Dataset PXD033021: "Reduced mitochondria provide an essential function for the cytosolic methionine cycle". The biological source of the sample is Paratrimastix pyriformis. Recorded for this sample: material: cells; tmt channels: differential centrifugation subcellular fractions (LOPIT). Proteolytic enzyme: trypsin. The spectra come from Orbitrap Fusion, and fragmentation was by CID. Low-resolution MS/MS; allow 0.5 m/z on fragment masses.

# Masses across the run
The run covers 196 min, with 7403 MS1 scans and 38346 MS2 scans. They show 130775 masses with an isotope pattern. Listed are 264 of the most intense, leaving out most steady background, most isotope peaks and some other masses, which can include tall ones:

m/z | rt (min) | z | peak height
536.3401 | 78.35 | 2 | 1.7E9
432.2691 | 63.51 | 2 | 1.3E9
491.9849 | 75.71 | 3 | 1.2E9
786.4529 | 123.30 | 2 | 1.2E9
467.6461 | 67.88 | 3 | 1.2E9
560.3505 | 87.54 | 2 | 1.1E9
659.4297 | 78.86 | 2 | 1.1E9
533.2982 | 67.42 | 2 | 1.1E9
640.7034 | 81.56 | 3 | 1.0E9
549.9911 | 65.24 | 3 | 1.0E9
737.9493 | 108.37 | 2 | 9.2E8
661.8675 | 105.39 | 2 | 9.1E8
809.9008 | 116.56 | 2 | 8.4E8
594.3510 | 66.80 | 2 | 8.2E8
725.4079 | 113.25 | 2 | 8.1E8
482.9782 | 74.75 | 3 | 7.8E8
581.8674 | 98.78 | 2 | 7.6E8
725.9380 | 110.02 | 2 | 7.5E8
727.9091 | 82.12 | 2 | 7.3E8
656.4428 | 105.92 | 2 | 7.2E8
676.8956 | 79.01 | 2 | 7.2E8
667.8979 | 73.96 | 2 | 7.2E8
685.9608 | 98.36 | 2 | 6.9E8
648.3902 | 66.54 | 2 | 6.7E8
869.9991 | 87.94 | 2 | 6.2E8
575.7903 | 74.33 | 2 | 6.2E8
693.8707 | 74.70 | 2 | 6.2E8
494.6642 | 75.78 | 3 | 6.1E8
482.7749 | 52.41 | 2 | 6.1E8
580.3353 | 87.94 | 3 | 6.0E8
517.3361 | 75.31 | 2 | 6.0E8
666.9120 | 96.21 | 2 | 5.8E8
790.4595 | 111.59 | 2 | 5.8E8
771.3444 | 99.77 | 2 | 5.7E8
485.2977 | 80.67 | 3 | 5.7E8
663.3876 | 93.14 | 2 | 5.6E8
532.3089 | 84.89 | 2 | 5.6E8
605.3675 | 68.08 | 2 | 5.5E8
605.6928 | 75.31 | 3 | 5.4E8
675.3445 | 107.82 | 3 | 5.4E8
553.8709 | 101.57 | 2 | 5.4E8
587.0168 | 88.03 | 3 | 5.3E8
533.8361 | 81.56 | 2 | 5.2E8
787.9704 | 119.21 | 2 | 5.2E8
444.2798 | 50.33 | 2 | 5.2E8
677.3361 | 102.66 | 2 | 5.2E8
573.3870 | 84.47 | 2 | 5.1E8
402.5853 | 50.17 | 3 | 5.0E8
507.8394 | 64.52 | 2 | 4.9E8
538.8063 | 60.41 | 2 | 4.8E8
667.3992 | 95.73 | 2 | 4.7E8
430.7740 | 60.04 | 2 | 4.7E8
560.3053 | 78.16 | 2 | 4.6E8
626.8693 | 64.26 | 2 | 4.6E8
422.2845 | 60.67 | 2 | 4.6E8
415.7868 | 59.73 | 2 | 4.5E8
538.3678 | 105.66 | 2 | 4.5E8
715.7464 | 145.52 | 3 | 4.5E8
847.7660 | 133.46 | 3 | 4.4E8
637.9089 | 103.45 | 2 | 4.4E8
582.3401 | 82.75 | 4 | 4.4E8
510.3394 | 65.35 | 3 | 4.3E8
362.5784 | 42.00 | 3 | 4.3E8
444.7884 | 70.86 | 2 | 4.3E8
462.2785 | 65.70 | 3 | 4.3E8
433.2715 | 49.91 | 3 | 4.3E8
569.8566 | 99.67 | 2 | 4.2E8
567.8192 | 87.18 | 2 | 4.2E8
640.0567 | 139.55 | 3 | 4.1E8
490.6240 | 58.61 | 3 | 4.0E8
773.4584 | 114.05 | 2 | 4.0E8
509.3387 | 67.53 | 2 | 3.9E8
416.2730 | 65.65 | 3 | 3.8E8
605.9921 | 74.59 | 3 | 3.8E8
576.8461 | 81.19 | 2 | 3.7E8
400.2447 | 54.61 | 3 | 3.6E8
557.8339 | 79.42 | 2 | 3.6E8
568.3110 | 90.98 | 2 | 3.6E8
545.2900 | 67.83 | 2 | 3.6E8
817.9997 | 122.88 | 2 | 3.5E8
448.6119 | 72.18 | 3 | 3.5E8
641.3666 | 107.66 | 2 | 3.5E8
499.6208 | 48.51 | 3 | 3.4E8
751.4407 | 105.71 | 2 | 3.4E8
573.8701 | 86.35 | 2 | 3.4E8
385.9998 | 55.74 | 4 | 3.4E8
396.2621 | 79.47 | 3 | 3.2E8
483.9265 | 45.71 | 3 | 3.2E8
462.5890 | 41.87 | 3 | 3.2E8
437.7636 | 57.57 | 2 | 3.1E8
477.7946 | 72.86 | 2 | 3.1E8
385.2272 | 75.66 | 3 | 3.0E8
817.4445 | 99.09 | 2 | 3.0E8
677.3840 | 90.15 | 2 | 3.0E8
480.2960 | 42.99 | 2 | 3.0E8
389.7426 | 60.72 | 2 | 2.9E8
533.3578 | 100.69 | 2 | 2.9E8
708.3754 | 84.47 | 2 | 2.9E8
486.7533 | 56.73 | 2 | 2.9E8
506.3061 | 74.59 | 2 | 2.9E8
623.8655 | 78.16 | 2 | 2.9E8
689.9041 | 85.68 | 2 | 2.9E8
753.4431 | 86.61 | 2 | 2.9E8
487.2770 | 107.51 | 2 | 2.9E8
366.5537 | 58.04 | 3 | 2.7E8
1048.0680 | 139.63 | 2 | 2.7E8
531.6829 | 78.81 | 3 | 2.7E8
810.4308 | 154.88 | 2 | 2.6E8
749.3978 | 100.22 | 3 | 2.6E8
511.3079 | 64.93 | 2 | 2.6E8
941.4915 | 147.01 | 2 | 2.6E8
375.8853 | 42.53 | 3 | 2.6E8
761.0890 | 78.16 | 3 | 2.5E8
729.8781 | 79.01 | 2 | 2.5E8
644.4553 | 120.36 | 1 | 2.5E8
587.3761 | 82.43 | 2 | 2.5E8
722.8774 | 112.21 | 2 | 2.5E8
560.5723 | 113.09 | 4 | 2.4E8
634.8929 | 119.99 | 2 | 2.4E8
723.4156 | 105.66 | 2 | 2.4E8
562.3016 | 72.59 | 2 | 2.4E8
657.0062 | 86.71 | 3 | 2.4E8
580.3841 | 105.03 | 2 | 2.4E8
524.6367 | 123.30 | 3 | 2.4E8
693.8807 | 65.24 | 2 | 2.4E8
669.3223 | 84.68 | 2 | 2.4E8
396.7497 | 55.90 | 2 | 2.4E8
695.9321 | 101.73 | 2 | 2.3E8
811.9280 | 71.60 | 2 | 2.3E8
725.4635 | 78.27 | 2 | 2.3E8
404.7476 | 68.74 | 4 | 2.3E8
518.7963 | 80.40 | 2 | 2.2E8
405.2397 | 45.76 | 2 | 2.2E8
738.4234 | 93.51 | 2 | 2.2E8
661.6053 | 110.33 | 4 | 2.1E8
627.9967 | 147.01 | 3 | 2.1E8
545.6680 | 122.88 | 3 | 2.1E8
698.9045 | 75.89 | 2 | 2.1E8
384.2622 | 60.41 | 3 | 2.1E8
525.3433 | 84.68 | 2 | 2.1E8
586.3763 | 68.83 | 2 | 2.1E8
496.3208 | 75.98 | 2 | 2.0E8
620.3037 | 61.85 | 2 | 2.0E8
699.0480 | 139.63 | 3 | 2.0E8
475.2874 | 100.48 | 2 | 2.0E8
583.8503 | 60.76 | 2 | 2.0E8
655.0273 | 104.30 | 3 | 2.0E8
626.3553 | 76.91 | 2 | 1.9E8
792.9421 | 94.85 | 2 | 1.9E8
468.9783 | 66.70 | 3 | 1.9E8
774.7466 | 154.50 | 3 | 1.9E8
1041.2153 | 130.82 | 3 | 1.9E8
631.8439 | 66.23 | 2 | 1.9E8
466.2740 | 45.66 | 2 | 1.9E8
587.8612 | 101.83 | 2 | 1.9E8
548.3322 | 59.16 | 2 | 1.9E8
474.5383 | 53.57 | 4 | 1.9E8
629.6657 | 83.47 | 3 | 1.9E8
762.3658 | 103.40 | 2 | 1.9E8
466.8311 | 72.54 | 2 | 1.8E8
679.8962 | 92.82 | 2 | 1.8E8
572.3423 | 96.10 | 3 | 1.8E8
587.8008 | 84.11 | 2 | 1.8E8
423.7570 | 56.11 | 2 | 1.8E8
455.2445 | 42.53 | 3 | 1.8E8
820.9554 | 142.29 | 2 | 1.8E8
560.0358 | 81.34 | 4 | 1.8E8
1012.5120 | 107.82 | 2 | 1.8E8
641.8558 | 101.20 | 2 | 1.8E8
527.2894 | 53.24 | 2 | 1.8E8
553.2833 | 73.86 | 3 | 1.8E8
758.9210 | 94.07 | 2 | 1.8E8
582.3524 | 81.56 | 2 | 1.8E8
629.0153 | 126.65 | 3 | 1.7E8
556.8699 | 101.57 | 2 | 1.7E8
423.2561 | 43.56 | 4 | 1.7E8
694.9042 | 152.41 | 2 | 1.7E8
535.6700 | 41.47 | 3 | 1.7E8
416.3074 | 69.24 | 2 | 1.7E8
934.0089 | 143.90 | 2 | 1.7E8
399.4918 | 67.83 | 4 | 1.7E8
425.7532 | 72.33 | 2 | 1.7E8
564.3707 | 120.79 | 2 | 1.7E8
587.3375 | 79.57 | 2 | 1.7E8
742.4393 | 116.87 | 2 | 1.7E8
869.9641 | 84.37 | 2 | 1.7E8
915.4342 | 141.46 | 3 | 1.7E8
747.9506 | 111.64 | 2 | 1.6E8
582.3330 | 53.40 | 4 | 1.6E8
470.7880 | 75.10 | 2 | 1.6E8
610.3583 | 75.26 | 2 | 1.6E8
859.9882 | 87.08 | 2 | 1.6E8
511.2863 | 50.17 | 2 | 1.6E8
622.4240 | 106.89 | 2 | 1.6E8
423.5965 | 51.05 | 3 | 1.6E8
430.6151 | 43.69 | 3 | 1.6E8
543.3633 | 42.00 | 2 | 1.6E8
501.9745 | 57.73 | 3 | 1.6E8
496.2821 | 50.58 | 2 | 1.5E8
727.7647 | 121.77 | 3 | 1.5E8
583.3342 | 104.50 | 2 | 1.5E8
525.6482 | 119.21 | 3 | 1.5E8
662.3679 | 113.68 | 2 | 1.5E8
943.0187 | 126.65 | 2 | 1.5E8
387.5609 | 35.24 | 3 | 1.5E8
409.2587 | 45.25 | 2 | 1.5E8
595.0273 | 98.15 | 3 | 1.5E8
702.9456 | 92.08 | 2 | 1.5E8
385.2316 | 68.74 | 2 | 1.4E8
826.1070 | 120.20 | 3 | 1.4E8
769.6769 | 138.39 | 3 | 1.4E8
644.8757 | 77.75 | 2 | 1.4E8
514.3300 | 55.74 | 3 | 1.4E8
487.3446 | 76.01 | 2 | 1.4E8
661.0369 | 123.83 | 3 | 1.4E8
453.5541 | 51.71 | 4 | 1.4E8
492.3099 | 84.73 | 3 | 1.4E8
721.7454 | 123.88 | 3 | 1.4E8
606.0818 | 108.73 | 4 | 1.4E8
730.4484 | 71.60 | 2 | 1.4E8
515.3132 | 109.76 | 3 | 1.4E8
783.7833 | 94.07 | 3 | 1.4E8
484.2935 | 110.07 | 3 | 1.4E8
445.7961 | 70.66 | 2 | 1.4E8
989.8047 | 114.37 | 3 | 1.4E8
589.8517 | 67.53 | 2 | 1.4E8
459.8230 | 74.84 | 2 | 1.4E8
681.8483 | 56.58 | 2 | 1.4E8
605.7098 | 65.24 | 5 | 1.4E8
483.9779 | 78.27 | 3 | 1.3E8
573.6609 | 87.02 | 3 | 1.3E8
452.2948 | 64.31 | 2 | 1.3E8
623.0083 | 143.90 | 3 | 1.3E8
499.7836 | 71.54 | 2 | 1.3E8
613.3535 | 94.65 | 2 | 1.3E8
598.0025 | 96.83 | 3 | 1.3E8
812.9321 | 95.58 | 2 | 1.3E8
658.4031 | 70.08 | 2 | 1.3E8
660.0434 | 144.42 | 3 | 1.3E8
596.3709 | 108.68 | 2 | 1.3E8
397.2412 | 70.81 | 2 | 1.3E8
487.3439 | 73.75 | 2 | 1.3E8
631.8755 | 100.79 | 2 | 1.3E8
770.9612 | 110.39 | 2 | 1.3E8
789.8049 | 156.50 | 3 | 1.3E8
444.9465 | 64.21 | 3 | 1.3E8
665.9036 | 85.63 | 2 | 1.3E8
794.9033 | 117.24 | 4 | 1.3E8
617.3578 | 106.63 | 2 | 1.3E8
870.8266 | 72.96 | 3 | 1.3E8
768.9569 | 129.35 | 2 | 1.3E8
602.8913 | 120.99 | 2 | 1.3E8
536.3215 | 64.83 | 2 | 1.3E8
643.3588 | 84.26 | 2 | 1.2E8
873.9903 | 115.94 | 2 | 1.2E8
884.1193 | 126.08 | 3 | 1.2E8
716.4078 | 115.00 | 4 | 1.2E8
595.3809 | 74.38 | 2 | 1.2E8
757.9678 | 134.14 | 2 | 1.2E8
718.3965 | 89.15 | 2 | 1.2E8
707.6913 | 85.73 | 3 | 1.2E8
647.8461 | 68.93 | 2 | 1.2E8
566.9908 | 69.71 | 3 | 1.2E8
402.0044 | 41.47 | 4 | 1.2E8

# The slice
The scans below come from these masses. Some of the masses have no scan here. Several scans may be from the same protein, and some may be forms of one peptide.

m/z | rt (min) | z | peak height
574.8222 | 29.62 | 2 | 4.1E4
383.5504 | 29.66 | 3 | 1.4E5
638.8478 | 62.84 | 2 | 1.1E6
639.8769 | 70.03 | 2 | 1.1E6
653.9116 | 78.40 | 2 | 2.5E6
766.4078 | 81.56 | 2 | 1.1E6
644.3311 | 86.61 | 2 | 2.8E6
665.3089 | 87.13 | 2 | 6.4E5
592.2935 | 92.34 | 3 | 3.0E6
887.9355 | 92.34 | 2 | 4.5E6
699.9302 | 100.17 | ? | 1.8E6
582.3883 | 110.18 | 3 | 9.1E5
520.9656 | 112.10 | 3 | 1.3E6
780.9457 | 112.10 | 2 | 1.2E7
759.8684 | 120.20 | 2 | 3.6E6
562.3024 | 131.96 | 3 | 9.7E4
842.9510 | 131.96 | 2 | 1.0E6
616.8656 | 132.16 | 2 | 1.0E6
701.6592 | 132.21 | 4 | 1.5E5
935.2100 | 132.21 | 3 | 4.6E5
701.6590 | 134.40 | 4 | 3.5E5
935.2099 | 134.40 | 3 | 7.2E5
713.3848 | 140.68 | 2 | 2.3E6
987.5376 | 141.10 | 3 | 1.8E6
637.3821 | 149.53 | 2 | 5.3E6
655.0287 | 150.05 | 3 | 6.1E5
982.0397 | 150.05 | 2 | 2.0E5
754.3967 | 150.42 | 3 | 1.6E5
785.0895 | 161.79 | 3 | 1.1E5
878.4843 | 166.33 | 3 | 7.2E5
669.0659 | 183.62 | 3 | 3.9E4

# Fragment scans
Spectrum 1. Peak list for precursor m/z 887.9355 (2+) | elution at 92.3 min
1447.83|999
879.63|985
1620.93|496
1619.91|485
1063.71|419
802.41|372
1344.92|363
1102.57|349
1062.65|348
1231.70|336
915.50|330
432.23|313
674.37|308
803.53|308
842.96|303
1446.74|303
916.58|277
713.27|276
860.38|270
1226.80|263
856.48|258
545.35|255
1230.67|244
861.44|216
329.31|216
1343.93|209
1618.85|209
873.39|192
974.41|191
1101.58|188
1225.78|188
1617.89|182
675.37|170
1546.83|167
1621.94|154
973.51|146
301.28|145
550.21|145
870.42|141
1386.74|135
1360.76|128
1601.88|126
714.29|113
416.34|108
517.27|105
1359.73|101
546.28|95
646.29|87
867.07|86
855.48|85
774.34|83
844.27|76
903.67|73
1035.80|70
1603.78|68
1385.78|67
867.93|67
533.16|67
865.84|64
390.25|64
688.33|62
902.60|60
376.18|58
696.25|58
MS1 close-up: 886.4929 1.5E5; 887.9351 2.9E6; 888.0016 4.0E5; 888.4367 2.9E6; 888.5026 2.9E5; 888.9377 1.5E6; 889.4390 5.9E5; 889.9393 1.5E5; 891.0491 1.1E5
Peak annotations: 301.28 a1, 329.31 b1, 390.25 y3, 416.34 b2, 517.27 a3, 533.16 y4-17, 545.35 b3, 546.28 b3+i, 550.21 y4, 646.29 a4, 674.37 b4, 675.37 b4+i, 696.25 y5-17, 713.27 y5, 714.29 y5+i, 774.34 a5, 802.41 b5, 860.38 y6, 915.50 b6, 973.51 y7, 1062.65 b7, 1101.58 y8, 1225.78 b8, 1230.67 y9, 1359.73 y10, 1385.78 b9, 1446.74 y11
Putative IDs:
1. (tmt)-VSEEQLFYC(cam)SQR 99%

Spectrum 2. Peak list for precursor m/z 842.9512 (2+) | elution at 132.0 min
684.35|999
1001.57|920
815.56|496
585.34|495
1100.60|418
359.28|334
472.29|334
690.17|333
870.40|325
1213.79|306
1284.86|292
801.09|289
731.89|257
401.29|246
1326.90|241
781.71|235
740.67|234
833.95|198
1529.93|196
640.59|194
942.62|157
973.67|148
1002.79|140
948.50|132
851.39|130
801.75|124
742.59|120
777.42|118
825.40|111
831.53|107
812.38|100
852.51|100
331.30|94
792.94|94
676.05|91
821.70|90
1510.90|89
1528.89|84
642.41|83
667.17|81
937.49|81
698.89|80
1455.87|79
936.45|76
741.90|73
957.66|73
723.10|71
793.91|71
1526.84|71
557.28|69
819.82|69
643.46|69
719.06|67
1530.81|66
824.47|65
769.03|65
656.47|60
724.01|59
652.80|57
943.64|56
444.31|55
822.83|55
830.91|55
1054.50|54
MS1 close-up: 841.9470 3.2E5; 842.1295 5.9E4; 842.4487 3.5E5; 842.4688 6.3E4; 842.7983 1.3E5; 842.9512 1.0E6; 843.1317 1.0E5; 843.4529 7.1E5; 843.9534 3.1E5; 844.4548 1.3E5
Peak annotations: 331.30 a1, 359.28 b1, 401.29 y3, 444.31 a2, 472.29 b2, 557.28 a3, 585.34 b3, 656.47 a4, 684.35 y6, 815.56 b5, 833.95 parent-18(2+), 870.40 y7, 973.67 a6, 1001.57 y8, 1100.60 y9, 1213.79 y10, 1284.86 b9, 1326.90 y11, 1510.90 b11
Putative IDs:
1. (tmt)-ELLVMWPGEPER 99%

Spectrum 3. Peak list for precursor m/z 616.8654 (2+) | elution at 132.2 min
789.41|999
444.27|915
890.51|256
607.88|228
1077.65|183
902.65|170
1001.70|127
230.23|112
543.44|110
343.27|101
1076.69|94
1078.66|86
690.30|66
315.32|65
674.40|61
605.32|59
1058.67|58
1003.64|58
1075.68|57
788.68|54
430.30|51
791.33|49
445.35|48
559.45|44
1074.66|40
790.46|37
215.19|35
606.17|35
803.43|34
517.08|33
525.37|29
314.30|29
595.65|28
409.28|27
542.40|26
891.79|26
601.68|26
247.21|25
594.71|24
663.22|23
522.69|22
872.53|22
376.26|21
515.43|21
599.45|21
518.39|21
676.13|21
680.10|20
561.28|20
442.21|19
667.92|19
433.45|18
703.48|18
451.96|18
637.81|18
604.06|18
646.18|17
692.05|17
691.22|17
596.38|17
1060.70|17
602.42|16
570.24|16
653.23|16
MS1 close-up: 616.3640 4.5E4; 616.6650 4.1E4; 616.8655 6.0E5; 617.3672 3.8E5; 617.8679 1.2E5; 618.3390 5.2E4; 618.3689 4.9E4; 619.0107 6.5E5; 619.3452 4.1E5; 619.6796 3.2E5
Peak annotations: 215.19 y2-17, 314.30 y3-17, 315.32 a1, 343.27 b1, 430.30 b2, 444.27 y4, 445.35 y4+i, 515.43 a3, 525.37 b3-18, 542.40 y5-17, 543.44 b3, 559.45 y5, 607.88 parent-18(2+), 674.40 b4, 690.30 y6, 691.22 y6+i, 789.41 b5, 790.46 b5+i, 803.43 y7, 872.53 y8-18, 890.51 y8, 902.65 b6, 1001.70 b7, 1058.67 b8
Putative IDs:
1. (tmt)-LSIMDLVGR 99%

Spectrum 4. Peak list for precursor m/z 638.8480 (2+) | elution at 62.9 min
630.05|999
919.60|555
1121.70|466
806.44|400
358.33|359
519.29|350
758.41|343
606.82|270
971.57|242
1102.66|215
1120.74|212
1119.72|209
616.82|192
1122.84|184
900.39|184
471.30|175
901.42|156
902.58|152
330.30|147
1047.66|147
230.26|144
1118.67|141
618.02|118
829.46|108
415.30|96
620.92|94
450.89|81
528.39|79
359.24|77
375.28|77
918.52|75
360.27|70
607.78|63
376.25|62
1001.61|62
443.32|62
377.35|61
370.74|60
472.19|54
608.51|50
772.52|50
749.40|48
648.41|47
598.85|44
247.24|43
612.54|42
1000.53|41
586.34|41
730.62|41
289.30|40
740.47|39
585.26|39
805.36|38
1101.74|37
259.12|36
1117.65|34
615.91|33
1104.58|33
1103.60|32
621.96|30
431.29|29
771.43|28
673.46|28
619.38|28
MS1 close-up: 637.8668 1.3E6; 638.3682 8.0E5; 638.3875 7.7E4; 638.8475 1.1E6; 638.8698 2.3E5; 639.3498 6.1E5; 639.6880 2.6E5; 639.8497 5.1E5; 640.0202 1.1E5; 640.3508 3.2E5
Peak annotations: 330.30 a1, 358.33 b1, 375.28 y7(2+), 431.29 y4-17, 443.32 a2, 471.30 b2, 472.19 b2+i, 519.29 y5, 528.39 b3, 630.05 parent-18(2+), 648.41 y6, 740.47 b5-18, 749.40 y7, 758.41 b5, 806.44 y8, 829.46 b6, 900.39 b7, 919.60 y9, 971.57 b8, 1102.66 b9, 1103.60 b9+i
Putative IDs:
1. (tmt)-QLGTEAAAMR 99%

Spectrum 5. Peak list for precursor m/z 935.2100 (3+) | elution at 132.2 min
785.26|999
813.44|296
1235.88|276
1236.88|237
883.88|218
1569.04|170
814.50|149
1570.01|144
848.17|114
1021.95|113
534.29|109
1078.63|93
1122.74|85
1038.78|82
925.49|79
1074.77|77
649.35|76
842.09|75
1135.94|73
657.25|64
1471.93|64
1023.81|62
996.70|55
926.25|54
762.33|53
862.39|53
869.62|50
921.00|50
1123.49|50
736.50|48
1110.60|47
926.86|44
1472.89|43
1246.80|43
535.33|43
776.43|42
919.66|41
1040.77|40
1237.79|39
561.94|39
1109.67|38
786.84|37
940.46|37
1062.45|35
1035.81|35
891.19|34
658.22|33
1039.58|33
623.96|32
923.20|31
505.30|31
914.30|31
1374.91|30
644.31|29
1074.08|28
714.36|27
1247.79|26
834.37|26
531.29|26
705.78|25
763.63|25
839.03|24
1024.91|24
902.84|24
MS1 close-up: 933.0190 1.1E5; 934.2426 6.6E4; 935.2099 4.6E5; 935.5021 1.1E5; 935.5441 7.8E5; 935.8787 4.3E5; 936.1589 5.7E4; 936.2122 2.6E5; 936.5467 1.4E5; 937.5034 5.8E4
Peak annotations: 534.29 y3, 535.33 y3+i, 649.35 y4, 714.36 b5, 736.50 y12(2+), 762.33 y5, 785.26 y13(2+), 813.44 b6, 814.50 b6+i, 848.17 b15(2+), 883.88 b16(2+), 891.19 y15(2+), 925.49 y6, 1021.95 b18(2+), 1023.81 b8, 1024.91 b8+i, 1038.78 y7, 1039.58 y7+i, 1074.08 y19(2+), 1109.67 y8, 1122.74 b9, 1235.88 b10, 1236.88 b10+i, 1246.80 y9, 1247.79 y9+i, 1374.91 y11, 1471.93 y12, 1472.89 y12+i, 1569.04 y13, 1570.01 y13+i
Putative IDs:
1. (tmt)-LAQN(deam)GVPIVLPPGAHAIYIDTGK(tmt) 85%
2. (tmt)-LAQ(deam)NGVPIVLPPGAHAIYIDTGK(tmt) 10%

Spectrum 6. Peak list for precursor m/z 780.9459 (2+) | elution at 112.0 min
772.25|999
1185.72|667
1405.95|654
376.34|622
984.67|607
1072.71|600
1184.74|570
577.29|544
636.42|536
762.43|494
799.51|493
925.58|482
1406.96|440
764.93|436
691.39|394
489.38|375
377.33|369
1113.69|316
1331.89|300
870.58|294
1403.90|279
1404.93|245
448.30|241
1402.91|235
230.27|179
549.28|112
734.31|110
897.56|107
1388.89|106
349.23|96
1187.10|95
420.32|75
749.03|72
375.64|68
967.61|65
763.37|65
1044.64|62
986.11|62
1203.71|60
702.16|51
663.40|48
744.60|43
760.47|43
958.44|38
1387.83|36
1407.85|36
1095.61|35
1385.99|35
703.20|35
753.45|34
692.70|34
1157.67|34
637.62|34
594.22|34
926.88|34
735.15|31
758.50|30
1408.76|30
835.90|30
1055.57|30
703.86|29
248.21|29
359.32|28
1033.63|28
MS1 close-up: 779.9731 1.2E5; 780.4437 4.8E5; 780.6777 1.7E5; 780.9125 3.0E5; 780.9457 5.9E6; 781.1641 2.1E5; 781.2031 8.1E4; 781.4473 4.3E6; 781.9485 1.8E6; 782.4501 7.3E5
Peak annotations: 349.23 a1, 359.32 y1-17, 376.34 y1, 420.32 a2, 448.30 b2, 489.38 y2, 549.28 a3, 577.29 b3, 636.42 y3, 663.40 a4, 691.39 b4, 762.43 b5, 763.37 b5+i, 772.25 parent-18(2+), 799.51 y4, 870.58 y5, 897.56 a6, 925.58 b6, 967.61 y6-17, 984.67 y6, 1044.64 a7, 1055.57 b7-17, 1072.71 b7, 1095.61 y7-18, 1113.69 y7, 1157.67 a8, 1184.74 y8, 1185.72 b8
Putative IDs:
1. (tmt)-FAENAYFIK(tmt) 99%

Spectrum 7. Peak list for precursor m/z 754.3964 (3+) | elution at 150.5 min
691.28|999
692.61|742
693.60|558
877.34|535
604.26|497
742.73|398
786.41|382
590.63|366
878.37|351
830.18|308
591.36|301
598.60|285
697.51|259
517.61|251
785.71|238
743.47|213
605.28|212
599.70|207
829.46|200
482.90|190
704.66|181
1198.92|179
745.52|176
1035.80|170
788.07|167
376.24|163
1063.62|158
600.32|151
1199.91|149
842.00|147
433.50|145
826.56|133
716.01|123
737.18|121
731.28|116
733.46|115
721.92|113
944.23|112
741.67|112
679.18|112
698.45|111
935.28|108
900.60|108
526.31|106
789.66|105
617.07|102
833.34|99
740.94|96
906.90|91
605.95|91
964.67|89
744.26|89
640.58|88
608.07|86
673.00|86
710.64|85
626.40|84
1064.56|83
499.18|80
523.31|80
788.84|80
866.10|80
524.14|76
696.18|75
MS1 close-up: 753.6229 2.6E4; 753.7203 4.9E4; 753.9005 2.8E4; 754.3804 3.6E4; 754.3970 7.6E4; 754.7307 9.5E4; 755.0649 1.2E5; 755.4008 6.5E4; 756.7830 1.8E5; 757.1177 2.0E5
Peak annotations: 526.31 b9(2+), 600.32 b10(2+), 604.26 y5, 605.28 y5+i, 605.95 y9(2+), 626.40 b4, 691.28 y6, 692.61 b11(2+), 697.51 b5, 698.45 b5+i, 786.41 b12(2+), 829.46 b13(2+), 877.34 y7, 878.37 y7+i, 964.67 b8
Putative IDs:
1. (tmt)-VPTVAPAVSFWWSPTC(cam)AR 99%

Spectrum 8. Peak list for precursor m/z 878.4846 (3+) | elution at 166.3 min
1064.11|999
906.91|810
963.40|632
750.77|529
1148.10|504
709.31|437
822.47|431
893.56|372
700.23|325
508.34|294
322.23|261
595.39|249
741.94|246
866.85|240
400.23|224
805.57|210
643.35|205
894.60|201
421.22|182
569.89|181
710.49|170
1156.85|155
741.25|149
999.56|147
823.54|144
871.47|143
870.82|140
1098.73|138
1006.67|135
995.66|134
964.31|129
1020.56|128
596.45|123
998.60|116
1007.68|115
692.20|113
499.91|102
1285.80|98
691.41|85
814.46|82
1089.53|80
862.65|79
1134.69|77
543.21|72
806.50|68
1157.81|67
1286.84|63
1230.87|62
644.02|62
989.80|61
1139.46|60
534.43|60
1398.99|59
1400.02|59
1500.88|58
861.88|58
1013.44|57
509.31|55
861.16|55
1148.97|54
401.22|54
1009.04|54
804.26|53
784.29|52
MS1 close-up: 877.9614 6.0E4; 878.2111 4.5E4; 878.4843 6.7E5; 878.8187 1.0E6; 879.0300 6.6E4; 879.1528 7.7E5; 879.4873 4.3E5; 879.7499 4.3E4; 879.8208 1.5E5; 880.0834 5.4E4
Peak annotations: 322.23 y2, 400.23 b2, 401.22 b2+i, 421.22 y3, 499.91 b8(2+), 508.34 y4, 509.31 y4+i, 595.39 y5, 643.35 b11(2+), 700.23 b12(2+), 709.31 y6, 710.49 y6+i, 750.77 b13(2+), 814.46 b14(2+), 822.47 y7, 823.54 y7+i, 871.47 b15(2+) or a7, 893.56 y8, 894.60 y8+i, 906.91 b16(2+), 963.40 b17(2+), 998.60 b8, 1006.67 y9, 1020.56 b18(2+), 1134.69 y10, 1156.85 b21(2+), 1285.80 b11, 1286.84 b11+i, 1398.99 b12, 1400.02 b12+i
Putative IDs:
1. (tmt)-AVPVTSDVSAELTQLAINSSVFR 99%

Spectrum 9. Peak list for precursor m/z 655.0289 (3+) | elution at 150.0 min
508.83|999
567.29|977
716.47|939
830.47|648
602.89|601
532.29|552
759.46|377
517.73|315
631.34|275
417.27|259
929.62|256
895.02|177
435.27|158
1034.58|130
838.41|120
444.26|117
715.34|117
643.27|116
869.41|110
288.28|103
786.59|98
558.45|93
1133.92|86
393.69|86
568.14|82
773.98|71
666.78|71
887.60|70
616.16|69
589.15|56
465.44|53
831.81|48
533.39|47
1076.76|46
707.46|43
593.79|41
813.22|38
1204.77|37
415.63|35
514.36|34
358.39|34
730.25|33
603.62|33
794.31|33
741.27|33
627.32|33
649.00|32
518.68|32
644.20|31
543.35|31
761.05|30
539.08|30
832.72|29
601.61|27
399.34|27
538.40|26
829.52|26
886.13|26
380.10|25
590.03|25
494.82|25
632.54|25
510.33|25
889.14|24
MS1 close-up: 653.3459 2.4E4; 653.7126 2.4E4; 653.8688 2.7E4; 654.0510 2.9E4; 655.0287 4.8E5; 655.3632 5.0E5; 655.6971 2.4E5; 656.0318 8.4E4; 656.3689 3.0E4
Peak annotations: 288.28 y2, 417.27 y3, 444.26 b7(2+), 465.44 y8(2+), 508.83 b8-18(2+), 514.36 y4-18, 517.73 b8(2+), 532.29 y4, 533.39 y4+i, 558.45 b9-18(2+), 567.29 b9(2+), 602.89 b10(2+), 631.34 y5, 707.46 b12-18(2+), 715.34 b5, 716.47 b12(2+), 759.46 y6, 773.98 b13(2+), 786.59 b6, 829.52 b14-18(2+), 830.47 y7, 838.41 b14(2+), 887.60 b7, 895.02 b15(2+), 929.62 y8, 1034.58 b8, 1076.76 y9, 1204.77 b10
Putative IDs:
1. (tmt)-SVAEVATFVAQVDELR 99%

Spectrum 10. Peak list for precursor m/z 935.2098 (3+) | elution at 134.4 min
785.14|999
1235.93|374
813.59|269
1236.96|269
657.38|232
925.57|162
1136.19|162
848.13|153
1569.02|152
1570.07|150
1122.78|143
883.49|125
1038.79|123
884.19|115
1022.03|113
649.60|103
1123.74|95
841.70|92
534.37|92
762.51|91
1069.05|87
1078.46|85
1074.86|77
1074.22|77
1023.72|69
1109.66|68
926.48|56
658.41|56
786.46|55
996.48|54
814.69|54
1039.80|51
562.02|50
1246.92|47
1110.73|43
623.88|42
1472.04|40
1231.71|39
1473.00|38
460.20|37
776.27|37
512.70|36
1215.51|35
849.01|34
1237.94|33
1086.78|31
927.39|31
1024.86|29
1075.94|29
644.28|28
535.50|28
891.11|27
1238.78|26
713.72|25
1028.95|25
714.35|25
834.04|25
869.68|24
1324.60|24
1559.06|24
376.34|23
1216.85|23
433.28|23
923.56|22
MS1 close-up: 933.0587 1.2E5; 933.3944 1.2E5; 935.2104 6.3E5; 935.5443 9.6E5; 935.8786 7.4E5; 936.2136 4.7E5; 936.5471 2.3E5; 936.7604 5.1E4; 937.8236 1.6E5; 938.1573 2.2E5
Same precursor as scan 5, but 2 min later. Shared peaks include that scan's y7, y8, y9, y12, y13, y13(2+), y15(2+) and y19(2+).
Peak annotations: 376.34 y1, 433.28 y2, 534.37 y3, 535.50 y3+i, 649.60 y4, 657.38 b4, 658.41 b4+i, 714.35 b5, 762.51 y5, 785.14 y13(2+), 813.59 b6, 814.69 b6+i, 841.70 y14(2+), 848.13 b15(2+), 883.49 b16(2+), 891.11 y15(2+), 925.57 y6, 926.48 y6+i, 996.48 y17(2+), 1022.03 b18(2+), 1023.72 b8, 1024.86 b8+i, 1038.79 y7, 1039.80 y7+i, 1074.22 y19(2+), 1078.46 b19(2+), 1109.66 y8, 1110.73 y8+i, 1122.78 b9, 1123.74 b9+i, 1235.93 b10, 1236.96 b10+i, 1246.92 y9, 1472.04 y12, 1473.00 y12+i, 1569.02 y13, 1570.07 y13+i
Putative IDs:
1. (tmt)-LAQN(deam)GVPIVLPPGAHAIYIDTGK(tmt) 90%
2. (tmt)-LAQ(deam)NGVPIVLPPGAHAIYIDTGK(tmt) 5%

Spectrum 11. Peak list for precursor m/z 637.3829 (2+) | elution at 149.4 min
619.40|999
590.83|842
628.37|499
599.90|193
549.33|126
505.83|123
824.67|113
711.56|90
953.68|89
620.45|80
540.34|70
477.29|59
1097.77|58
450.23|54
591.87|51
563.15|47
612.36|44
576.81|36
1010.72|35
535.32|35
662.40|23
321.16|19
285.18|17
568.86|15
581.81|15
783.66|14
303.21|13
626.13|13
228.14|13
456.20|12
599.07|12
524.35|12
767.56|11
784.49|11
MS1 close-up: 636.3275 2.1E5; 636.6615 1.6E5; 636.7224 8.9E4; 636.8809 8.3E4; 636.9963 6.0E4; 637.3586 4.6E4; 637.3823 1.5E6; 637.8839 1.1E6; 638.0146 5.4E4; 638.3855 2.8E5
Peak annotations: 321.16 y4, 450.23 y5, 612.36 b4, 628.37 parent-18(2+), 662.40 y7, 711.56 b5, 824.67 b6, 953.68 b7, 1010.72 b8, 1097.77 b9
Putative IDs:
1. (tmt)-LLGVVLEGSTG 99%

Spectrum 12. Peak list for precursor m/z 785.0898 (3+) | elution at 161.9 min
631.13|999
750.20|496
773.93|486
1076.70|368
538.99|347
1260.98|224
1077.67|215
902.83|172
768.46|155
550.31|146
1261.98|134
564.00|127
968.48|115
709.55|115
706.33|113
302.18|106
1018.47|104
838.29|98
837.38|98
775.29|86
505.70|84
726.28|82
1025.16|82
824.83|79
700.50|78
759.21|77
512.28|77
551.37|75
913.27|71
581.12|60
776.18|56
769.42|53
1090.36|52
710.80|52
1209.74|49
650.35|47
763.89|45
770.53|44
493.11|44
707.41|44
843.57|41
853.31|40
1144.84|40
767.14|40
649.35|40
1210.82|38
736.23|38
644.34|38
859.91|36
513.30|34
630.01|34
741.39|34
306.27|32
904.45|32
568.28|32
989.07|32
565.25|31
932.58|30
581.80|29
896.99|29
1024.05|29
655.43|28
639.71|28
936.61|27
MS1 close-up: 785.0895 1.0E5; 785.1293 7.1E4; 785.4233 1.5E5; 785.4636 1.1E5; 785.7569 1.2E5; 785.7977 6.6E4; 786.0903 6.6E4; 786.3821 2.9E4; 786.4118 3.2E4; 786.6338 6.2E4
Peak annotations: 306.27 y2, 550.31 y4, 631.13 y5-18, 644.34 b4, 649.35 y5, 706.33 y6, 707.41 y6+i, 709.55 b12(2+), 750.20 b13-18(2+), 837.38 y7, 843.57 b6, 902.83 b16(2+) or y17-18(2+), 936.61 y8, 968.48 b17(2+), 1144.84 b9, 1209.74 y11, 1210.82 y11+i
Putative IDs:
1. (tmt)-TLSLAQTTVGDTVMGVMLMR 90%

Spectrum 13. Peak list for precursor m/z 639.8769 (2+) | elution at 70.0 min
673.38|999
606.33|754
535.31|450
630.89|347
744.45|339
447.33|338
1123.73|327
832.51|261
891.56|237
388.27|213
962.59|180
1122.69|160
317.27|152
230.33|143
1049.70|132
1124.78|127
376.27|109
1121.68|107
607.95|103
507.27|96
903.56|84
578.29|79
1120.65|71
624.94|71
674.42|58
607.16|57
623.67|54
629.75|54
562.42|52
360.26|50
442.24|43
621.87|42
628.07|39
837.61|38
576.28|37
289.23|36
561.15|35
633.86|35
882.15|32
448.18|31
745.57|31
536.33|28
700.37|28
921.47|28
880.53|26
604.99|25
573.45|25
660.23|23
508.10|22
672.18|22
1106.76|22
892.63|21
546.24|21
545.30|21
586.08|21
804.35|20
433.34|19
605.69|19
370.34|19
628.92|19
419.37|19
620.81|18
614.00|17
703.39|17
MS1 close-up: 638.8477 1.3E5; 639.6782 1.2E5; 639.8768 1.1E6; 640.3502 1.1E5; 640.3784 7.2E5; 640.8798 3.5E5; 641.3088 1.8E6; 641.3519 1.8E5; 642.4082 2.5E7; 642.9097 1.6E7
Peak annotations: 289.23 a1, 317.27 b1, 360.26 a2, 370.34 b2-18, 376.27 y1, 388.27 b2, 447.33 y2, 448.18 y2+i, 507.27 a3, 535.31 b3, 536.33 b3+i, 576.28 y3, 606.33 b4, 607.16 b4+i, 630.89 parent-18(2+), 673.38 y4, 674.42 y4+i, 703.39 b5, 744.45 y5, 745.57 y5+i, 832.51 b6, 891.56 y6, 892.63 y6+i, 903.56 b7, 962.59 y7
Putative IDs:
1. (tmt)-SAFAPEAK(tmt) 99%

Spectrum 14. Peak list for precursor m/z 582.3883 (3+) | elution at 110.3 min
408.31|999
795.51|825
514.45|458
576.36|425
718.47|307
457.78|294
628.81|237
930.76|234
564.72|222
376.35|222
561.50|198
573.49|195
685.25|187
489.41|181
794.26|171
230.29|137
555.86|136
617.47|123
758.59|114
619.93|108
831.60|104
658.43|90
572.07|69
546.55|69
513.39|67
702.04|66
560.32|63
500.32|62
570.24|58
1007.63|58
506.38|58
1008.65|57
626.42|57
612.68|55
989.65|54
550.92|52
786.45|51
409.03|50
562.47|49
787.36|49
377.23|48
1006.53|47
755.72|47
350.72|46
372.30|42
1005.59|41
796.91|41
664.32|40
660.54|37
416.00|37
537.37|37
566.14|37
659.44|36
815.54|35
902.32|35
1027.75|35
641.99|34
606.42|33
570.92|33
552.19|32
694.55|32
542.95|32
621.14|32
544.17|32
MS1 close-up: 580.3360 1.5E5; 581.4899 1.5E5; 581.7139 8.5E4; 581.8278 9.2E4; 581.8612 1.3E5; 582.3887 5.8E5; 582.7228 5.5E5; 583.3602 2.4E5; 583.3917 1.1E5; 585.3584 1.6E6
Peak annotations: 376.35 y1, 377.23 y1+i, 408.31 b3(2+), 457.78 b4(2+), 489.41 y2, 514.45 b5(2+), 555.86 b6-18(2+), 564.72 b6(2+), 576.36 parent-18(3+), 617.47 y3, 619.93 b7-18(2+), 628.81 b7(2+), 685.25 b8(2+), 702.04 y8(2+), 718.47 y4, 815.54 b3, 831.60 y5, 930.76 y6, 1027.75 b5
Putative IDs:
1. (tmt)-IK(tmt)DVLTQLK(tmt) 99%

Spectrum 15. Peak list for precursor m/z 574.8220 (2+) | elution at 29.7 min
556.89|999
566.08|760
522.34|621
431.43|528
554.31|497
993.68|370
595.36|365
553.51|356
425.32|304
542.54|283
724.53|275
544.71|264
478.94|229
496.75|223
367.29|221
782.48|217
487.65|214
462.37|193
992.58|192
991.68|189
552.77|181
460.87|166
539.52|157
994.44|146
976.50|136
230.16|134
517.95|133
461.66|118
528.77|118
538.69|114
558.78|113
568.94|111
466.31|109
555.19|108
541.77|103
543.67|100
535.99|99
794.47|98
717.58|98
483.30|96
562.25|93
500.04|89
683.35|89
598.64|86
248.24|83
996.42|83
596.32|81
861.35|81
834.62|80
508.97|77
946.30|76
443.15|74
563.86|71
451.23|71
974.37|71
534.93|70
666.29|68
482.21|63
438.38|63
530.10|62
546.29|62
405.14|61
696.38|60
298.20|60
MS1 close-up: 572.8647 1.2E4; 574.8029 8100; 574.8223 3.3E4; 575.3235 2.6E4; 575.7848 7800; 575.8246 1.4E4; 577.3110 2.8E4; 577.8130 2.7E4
Peak annotations: 367.29 b1, 425.32 y3, 431.43 b5(2+), 438.38 a2, 466.31 b2, 554.31 y4, 555.19 y4+i, 566.08 parent-18(2+), 595.36 b3, 596.32 b3+i, 666.29 y5-17, 683.35 y5, 696.38 a4, 724.53 b4, 782.48 y6, 861.35 b5
Putative IDs:
1. (tmt)-HVEEHLR 99%

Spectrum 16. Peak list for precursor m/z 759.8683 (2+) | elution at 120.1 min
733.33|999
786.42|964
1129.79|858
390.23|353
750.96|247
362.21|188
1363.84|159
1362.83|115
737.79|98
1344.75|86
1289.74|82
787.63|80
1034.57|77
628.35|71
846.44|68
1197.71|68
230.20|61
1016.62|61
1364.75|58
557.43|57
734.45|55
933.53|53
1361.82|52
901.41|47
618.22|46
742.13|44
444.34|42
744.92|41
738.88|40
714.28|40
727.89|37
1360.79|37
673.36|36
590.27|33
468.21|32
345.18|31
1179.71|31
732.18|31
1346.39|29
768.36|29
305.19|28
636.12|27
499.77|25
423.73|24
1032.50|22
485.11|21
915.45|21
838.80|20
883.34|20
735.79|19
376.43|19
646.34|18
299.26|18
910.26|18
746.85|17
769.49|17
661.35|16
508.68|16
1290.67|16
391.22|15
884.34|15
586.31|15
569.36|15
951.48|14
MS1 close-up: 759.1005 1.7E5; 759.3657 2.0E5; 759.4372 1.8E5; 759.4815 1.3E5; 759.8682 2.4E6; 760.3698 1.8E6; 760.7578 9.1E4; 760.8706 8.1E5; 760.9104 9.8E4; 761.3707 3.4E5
Peak annotations: 305.19 y2-17, 362.21 a1, 390.23 b1, 391.22 b1+i, 468.21 y3-17, 485.11 y3, 586.31 y4, 590.27 a3, 618.22 b3, 673.36 y5, 733.33 b4, 734.45 b4+i, 750.96 parent-18(2+), 768.36 y6-18, 786.42 y6, 846.44 b5, 901.41 y7, 915.45 b6-18, 933.53 b6, 1016.62 b7-18, 1032.50 y8, 1034.57 b7, 1129.79 y9, 1179.71 b8-18, 1197.71 b8, 1344.75 b9
Putative IDs:
1. (tmt)-C(cam)PMDLSTYFR 99%

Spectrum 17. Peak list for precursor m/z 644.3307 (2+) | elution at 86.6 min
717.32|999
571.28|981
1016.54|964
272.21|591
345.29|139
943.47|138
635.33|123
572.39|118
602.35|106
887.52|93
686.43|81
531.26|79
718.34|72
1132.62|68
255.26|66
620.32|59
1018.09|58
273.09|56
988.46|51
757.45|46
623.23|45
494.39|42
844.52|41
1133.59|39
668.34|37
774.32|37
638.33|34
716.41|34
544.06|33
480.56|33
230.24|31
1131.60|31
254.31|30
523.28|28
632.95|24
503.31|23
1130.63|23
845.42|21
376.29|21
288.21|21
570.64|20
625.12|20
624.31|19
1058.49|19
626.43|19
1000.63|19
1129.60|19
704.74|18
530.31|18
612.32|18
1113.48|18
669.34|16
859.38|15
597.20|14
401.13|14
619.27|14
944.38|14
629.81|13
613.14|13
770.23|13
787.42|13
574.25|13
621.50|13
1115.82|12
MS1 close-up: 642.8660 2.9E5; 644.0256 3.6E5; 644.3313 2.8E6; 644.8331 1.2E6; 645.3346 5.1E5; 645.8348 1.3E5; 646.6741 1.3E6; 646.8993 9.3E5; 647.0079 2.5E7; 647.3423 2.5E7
Peak annotations: 255.26 y2-17, 272.21 y2, 345.29 b1, 503.31 a2, 531.26 b2, 571.28 y5, 572.39 y5+i, 602.35 b3, 635.33 parent-18(2+), 668.34 y6-18, 686.43 y6, 717.32 b4, 718.34 b4+i, 774.32 b5, 887.52 b6, 943.47 y8, 944.38 y8+i, 1016.54 b7
Putative IDs:
1. (tmt)-DWAN(deam)GLEPR 99%

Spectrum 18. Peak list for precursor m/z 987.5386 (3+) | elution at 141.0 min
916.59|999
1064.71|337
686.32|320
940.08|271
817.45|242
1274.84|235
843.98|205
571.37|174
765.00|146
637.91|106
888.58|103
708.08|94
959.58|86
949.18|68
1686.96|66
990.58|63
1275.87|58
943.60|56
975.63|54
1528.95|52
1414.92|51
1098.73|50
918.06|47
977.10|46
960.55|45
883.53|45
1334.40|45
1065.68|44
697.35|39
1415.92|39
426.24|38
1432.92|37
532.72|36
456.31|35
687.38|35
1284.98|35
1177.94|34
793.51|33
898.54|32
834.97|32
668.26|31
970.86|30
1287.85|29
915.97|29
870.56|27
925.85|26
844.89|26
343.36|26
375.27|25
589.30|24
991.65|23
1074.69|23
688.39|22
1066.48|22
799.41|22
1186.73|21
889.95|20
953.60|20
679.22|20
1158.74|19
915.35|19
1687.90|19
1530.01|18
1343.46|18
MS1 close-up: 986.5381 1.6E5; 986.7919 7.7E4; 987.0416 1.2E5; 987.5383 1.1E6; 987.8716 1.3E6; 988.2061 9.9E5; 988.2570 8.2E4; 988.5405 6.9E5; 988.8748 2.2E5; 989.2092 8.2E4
Peak annotations: 343.36 a3, 375.27 y3, 571.37 y5-18, 637.91 y11(2+), 708.08 y13-18(2+), 765.00 b11(2+) or y14-17(2+), 793.51 b12(2+), 843.98 b13(2+), 940.08 b15-18(2+), 949.18 b15(2+), 977.10 y18-18(2+), 990.58 b6, 991.65 b6+i, 1064.71 y9, 1065.68 y9+i, 1158.74 b8, 1186.73 b19(2+), 1274.84 y11, 1275.87 y11+i, 1287.85 b9, 1334.40 b22-18(2+), 1414.92 y13-18, 1432.92 y13, 1528.95 b11, 1530.01 b11+i, 1686.96 b13, 1687.90 b13+i
Putative IDs:
1. (ac)-SIQDFK(tmt)PAEQLGTPIPSQYTLVTR 99%

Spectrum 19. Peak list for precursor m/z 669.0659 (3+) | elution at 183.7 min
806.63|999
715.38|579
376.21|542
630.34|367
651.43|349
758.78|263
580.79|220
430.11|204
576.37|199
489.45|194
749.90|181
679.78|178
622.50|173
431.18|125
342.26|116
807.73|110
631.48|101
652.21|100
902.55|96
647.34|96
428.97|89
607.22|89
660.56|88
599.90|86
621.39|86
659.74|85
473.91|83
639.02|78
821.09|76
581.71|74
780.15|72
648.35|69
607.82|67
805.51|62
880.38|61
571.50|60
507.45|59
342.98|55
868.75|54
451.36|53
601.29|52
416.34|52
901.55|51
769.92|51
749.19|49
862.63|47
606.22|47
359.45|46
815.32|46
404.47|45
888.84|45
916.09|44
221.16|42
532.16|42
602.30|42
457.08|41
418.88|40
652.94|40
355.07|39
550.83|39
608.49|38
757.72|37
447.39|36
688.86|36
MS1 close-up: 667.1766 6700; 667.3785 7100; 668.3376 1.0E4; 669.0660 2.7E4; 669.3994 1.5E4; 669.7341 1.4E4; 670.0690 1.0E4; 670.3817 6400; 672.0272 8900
Peak annotations: 376.21 y1, 489.45 y2, 576.37 y3, 580.79 b8(2+), 621.39 b9-18(2+), 630.34 b9(2+), 647.34 y4, 679.78 b10(2+), 715.38 b11(2+), 749.90 b12-18(2+), 758.78 b12(2+), 806.63 b13-18(2+), 902.55 b6
Putative IDs:
1. (tmt)-MIPFLAEEVVASLK(tmt) 98%

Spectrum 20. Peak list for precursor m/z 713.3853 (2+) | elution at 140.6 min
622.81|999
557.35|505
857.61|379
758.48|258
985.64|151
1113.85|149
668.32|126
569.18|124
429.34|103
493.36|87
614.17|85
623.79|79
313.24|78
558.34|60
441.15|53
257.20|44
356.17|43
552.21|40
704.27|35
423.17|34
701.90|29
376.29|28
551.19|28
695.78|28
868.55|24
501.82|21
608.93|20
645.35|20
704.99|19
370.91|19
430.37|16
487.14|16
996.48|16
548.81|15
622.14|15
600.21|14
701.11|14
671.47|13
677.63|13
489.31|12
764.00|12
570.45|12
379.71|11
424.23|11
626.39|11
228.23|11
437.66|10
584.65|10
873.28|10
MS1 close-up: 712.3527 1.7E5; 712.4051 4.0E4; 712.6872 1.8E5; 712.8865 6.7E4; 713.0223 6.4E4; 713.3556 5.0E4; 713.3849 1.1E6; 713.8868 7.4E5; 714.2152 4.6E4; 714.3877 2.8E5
Peak annotations: 313.24 y2, 423.17 y3-18, 441.15 y3, 551.19 y4-18, 552.21 y4-17, 569.18 y4, 668.32 y5, 704.27 parent-18(2+), 758.48 b5, 857.61 b6, 868.55 y7, 985.64 b7, 1113.85 b8
Putative IDs:
1. (tmt)-SIQSIVQQMY 99%

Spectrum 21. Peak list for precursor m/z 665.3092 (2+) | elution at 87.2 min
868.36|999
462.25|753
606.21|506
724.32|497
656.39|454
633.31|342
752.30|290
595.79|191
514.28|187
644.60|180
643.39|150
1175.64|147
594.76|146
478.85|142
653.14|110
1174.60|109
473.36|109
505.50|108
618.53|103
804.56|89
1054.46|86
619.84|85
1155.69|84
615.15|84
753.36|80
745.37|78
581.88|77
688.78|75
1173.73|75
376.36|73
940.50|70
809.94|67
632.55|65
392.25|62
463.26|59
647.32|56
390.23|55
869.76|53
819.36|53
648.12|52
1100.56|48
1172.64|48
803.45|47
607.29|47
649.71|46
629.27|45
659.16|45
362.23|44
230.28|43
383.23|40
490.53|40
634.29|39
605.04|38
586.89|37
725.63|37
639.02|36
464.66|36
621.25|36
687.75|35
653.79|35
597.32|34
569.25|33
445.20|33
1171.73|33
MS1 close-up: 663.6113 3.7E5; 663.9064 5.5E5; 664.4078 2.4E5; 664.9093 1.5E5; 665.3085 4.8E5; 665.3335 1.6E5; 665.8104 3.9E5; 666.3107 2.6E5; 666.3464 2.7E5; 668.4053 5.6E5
Peak annotations: 362.23 a1, 390.23 b1, 445.20 y3-17, 462.25 y3, 473.36 b2-18, 606.21 b3, 607.29 b3+i, 656.39 parent-18(2+), 724.32 y5, 753.36 b4, 868.36 b5, 940.50 y7, 1054.46 b6, 1155.69 b7
Putative IDs:
1. (tmt)-C(cam)TDFDWTR 98%

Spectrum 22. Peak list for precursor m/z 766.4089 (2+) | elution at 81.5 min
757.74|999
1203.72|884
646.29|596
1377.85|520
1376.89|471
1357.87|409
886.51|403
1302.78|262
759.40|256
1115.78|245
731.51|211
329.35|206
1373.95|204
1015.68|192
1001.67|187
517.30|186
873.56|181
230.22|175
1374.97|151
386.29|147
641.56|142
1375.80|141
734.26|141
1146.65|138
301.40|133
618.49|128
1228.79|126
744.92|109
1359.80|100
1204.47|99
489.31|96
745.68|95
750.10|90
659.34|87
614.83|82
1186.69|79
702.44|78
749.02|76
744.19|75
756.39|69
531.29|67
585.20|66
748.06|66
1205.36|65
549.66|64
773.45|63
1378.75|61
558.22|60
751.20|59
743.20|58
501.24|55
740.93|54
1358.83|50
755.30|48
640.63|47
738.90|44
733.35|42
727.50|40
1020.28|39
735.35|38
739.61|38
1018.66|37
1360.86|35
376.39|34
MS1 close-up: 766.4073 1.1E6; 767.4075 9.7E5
Peak annotations: 301.40 a1, 329.35 b1, 386.29 b2, 489.31 a3, 517.30 b3, 531.29 y4, 618.49 a4, 641.56 y5-18, 646.29 b4, 659.34 y5, 731.51 a5, 756.39 y6-17, 757.74 parent-18(2+), 759.40 b5, 773.45 y6, 873.56 b6, 886.51 y7, 1001.67 b7, 1015.68 y8, 1115.78 b8, 1146.65 y9, 1186.69 y10-17, 1203.72 y10, 1228.79 b9, 1357.87 b10, 1358.83 b10+i
Putative IDs:
1. (tmt)-VGMEINQNIER 99%

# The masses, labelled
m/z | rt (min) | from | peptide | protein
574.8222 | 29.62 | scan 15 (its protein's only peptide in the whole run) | (tmt)-HVEEHLR | 2-(3-amino-3-carboxypropyl)histidine synthase subunit 1 (A0ABQ8USF4) (rests on one peptide)
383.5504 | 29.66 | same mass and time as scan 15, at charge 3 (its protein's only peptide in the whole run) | (tmt)-HVEEHLR | 2-(3-amino-3-carboxypropyl)histidine synthase subunit 1 (A0ABQ8USF4) (rests on one peptide)
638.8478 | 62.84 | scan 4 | (tmt)-QLGTEAAAMR | E3 ubiquitin-protein ligase (A0ABQ8UQ38)
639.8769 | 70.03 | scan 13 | (tmt)-SAFAPEAK(tmt) | E3 ubiquitin-protein ligase (A0ABQ8UQ38)
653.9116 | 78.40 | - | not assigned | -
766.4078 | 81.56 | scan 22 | (tmt)-VGMEINQNIER | CSD domain-containing protein (A0ABQ8UVT6)
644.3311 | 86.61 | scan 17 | (tmt)-DWAN(deam)GLEPR | Hydrolase (A0ABQ8UNH1)
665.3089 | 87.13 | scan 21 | (tmt)-C(cam)TDFDWTR | CSD domain-containing protein (A0ABQ8UVT6)
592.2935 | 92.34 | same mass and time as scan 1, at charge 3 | (tmt)-VSEEQLFYC(cam)SQR | Iron-sulfur cluster assembly scaffold protein SufB (A0ABQ8UT31)
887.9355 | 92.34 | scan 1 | (tmt)-VSEEQLFYC(cam)SQR | Iron-sulfur cluster assembly scaffold protein SufB (A0ABQ8UT31)
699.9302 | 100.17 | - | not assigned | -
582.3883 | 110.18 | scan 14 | (tmt)-IK(tmt)DVLTQLK(tmt) | E3 ubiquitin-protein ligase (A0ABQ8UQ38)
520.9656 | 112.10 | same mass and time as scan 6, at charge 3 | (tmt)-FAENAYFIK(tmt) | Tryptophanase (A0ABQ8UYJ3)
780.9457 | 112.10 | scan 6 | (tmt)-FAENAYFIK(tmt) | Tryptophanase (A0ABQ8UYJ3)
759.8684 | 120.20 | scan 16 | (tmt)-C(cam)PMDLSTYFR | Iron-sulfur cluster assembly scaffold protein SufB (A0ABQ8UT31)
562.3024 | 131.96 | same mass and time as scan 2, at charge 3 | (tmt)-ELLVMWPGEPER | E3 ubiquitin-protein ligase (A0ABQ8UQ38)
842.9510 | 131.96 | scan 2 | (tmt)-ELLVMWPGEPER | E3 ubiquitin-protein ligase (A0ABQ8UQ38)
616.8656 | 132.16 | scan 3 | (tmt)-LSIMDLVGR | E3 ubiquitin-protein ligase (A0ABQ8UQ38)
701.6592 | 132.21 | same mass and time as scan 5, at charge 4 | (tmt)-LAQN(deam)GVPIVLPPGAHAIYIDTGK(tmt) (site uncertain) | Tryptophanase (A0ABQ8UYJ3)
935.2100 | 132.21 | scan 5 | (tmt)-LAQN(deam)GVPIVLPPGAHAIYIDTGK(tmt) (site uncertain) | Tryptophanase (A0ABQ8UYJ3)
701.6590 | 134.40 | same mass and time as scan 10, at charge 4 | (tmt)-LAQN(deam)GVPIVLPPGAHAIYIDTGK(tmt) (site uncertain) | Tryptophanase (A0ABQ8UYJ3)
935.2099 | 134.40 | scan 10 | (tmt)-LAQN(deam)GVPIVLPPGAHAIYIDTGK(tmt) (site uncertain) | Tryptophanase (A0ABQ8UYJ3)
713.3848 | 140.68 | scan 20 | (tmt)-SIQSIVQQMY | Tryptophanase (A0ABQ8UYJ3)
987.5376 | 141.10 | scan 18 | (ac)-SIQDFK(tmt)PAEQLGTPIPSQYTLVTR | Tryptophanase (A0ABQ8UYJ3)
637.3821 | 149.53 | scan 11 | (tmt)-LLGVVLEGSTG | Iron-sulfur cluster assembly scaffold protein SufB (A0ABQ8UT31)
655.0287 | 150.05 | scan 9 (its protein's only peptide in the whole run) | (tmt)-SVAEVATFVAQVDELR | mannose-6-phosphate isomerase (A0ABQ8UM57) (rests on one peptide)
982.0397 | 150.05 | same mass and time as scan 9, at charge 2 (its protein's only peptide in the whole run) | (tmt)-SVAEVATFVAQVDELR | mannose-6-phosphate isomerase (A0ABQ8UM57) (rests on one peptide)
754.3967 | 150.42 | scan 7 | (tmt)-VPTVAPAVSFWWSPTC(cam)AR | E3 ubiquitin-protein ligase (A0ABQ8UQ38)
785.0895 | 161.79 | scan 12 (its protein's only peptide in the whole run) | (tmt)-TLSLAQTTVGDTVMGVMLMR | F-box/LRR-repeat protein 15-like leucin rich repeat domain-containing protein (A0ABQ8UP24) (rests on one peptide)
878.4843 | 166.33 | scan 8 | (tmt)-AVPVTSDVSAELTQLAINSSVFR | Hydrolase (A0ABQ8UNH1)
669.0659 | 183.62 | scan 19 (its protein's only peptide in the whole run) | (tmt)-MIPFLAEEVVASLK(tmt) | Uncharacterized protein (A0ABQ8UP22) (rests on one peptide)

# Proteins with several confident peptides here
- Scans 1, 11 and 16: 3 peptides of Iron-sulfur cluster assembly scaffold protein SufB (PAPYR_903, A0ABQ8UT31). These scans cover residues 236-245, 460-471 and 505-515 of its 515 residues.
- Scans 2, 3, 4, 7, 13 and 14: 6 peptides of E3 ubiquitin-protein ligase (PAPYR_2311, A0ABQ8UQ38). These scans cover residues 145-153, 411-428, 505-516, 597-606, 1357-1365 and 1918-1925 of its 2555 residues.
- Scans 5, 6, 10, 18 and 20: 4 peptides of Tryptophanase (PAPYR_1484, A0ABQ8UYJ3). These scans cover residues 2-25, 287-295, 305-314 and 410-432 of its 558 residues.
- Scans 8 and 17: 2 peptides of Hydrolase (PAPYR_5102, A0ABQ8UNH1). These scans cover residues 10-41 of its 263 residues.
- Scans 21 and 22: 2 peptides of CSD domain-containing protein (PAPYR_2055, A0ABQ8UVT6). These scans cover residues 9-16 and 504-514 of its 606 residues.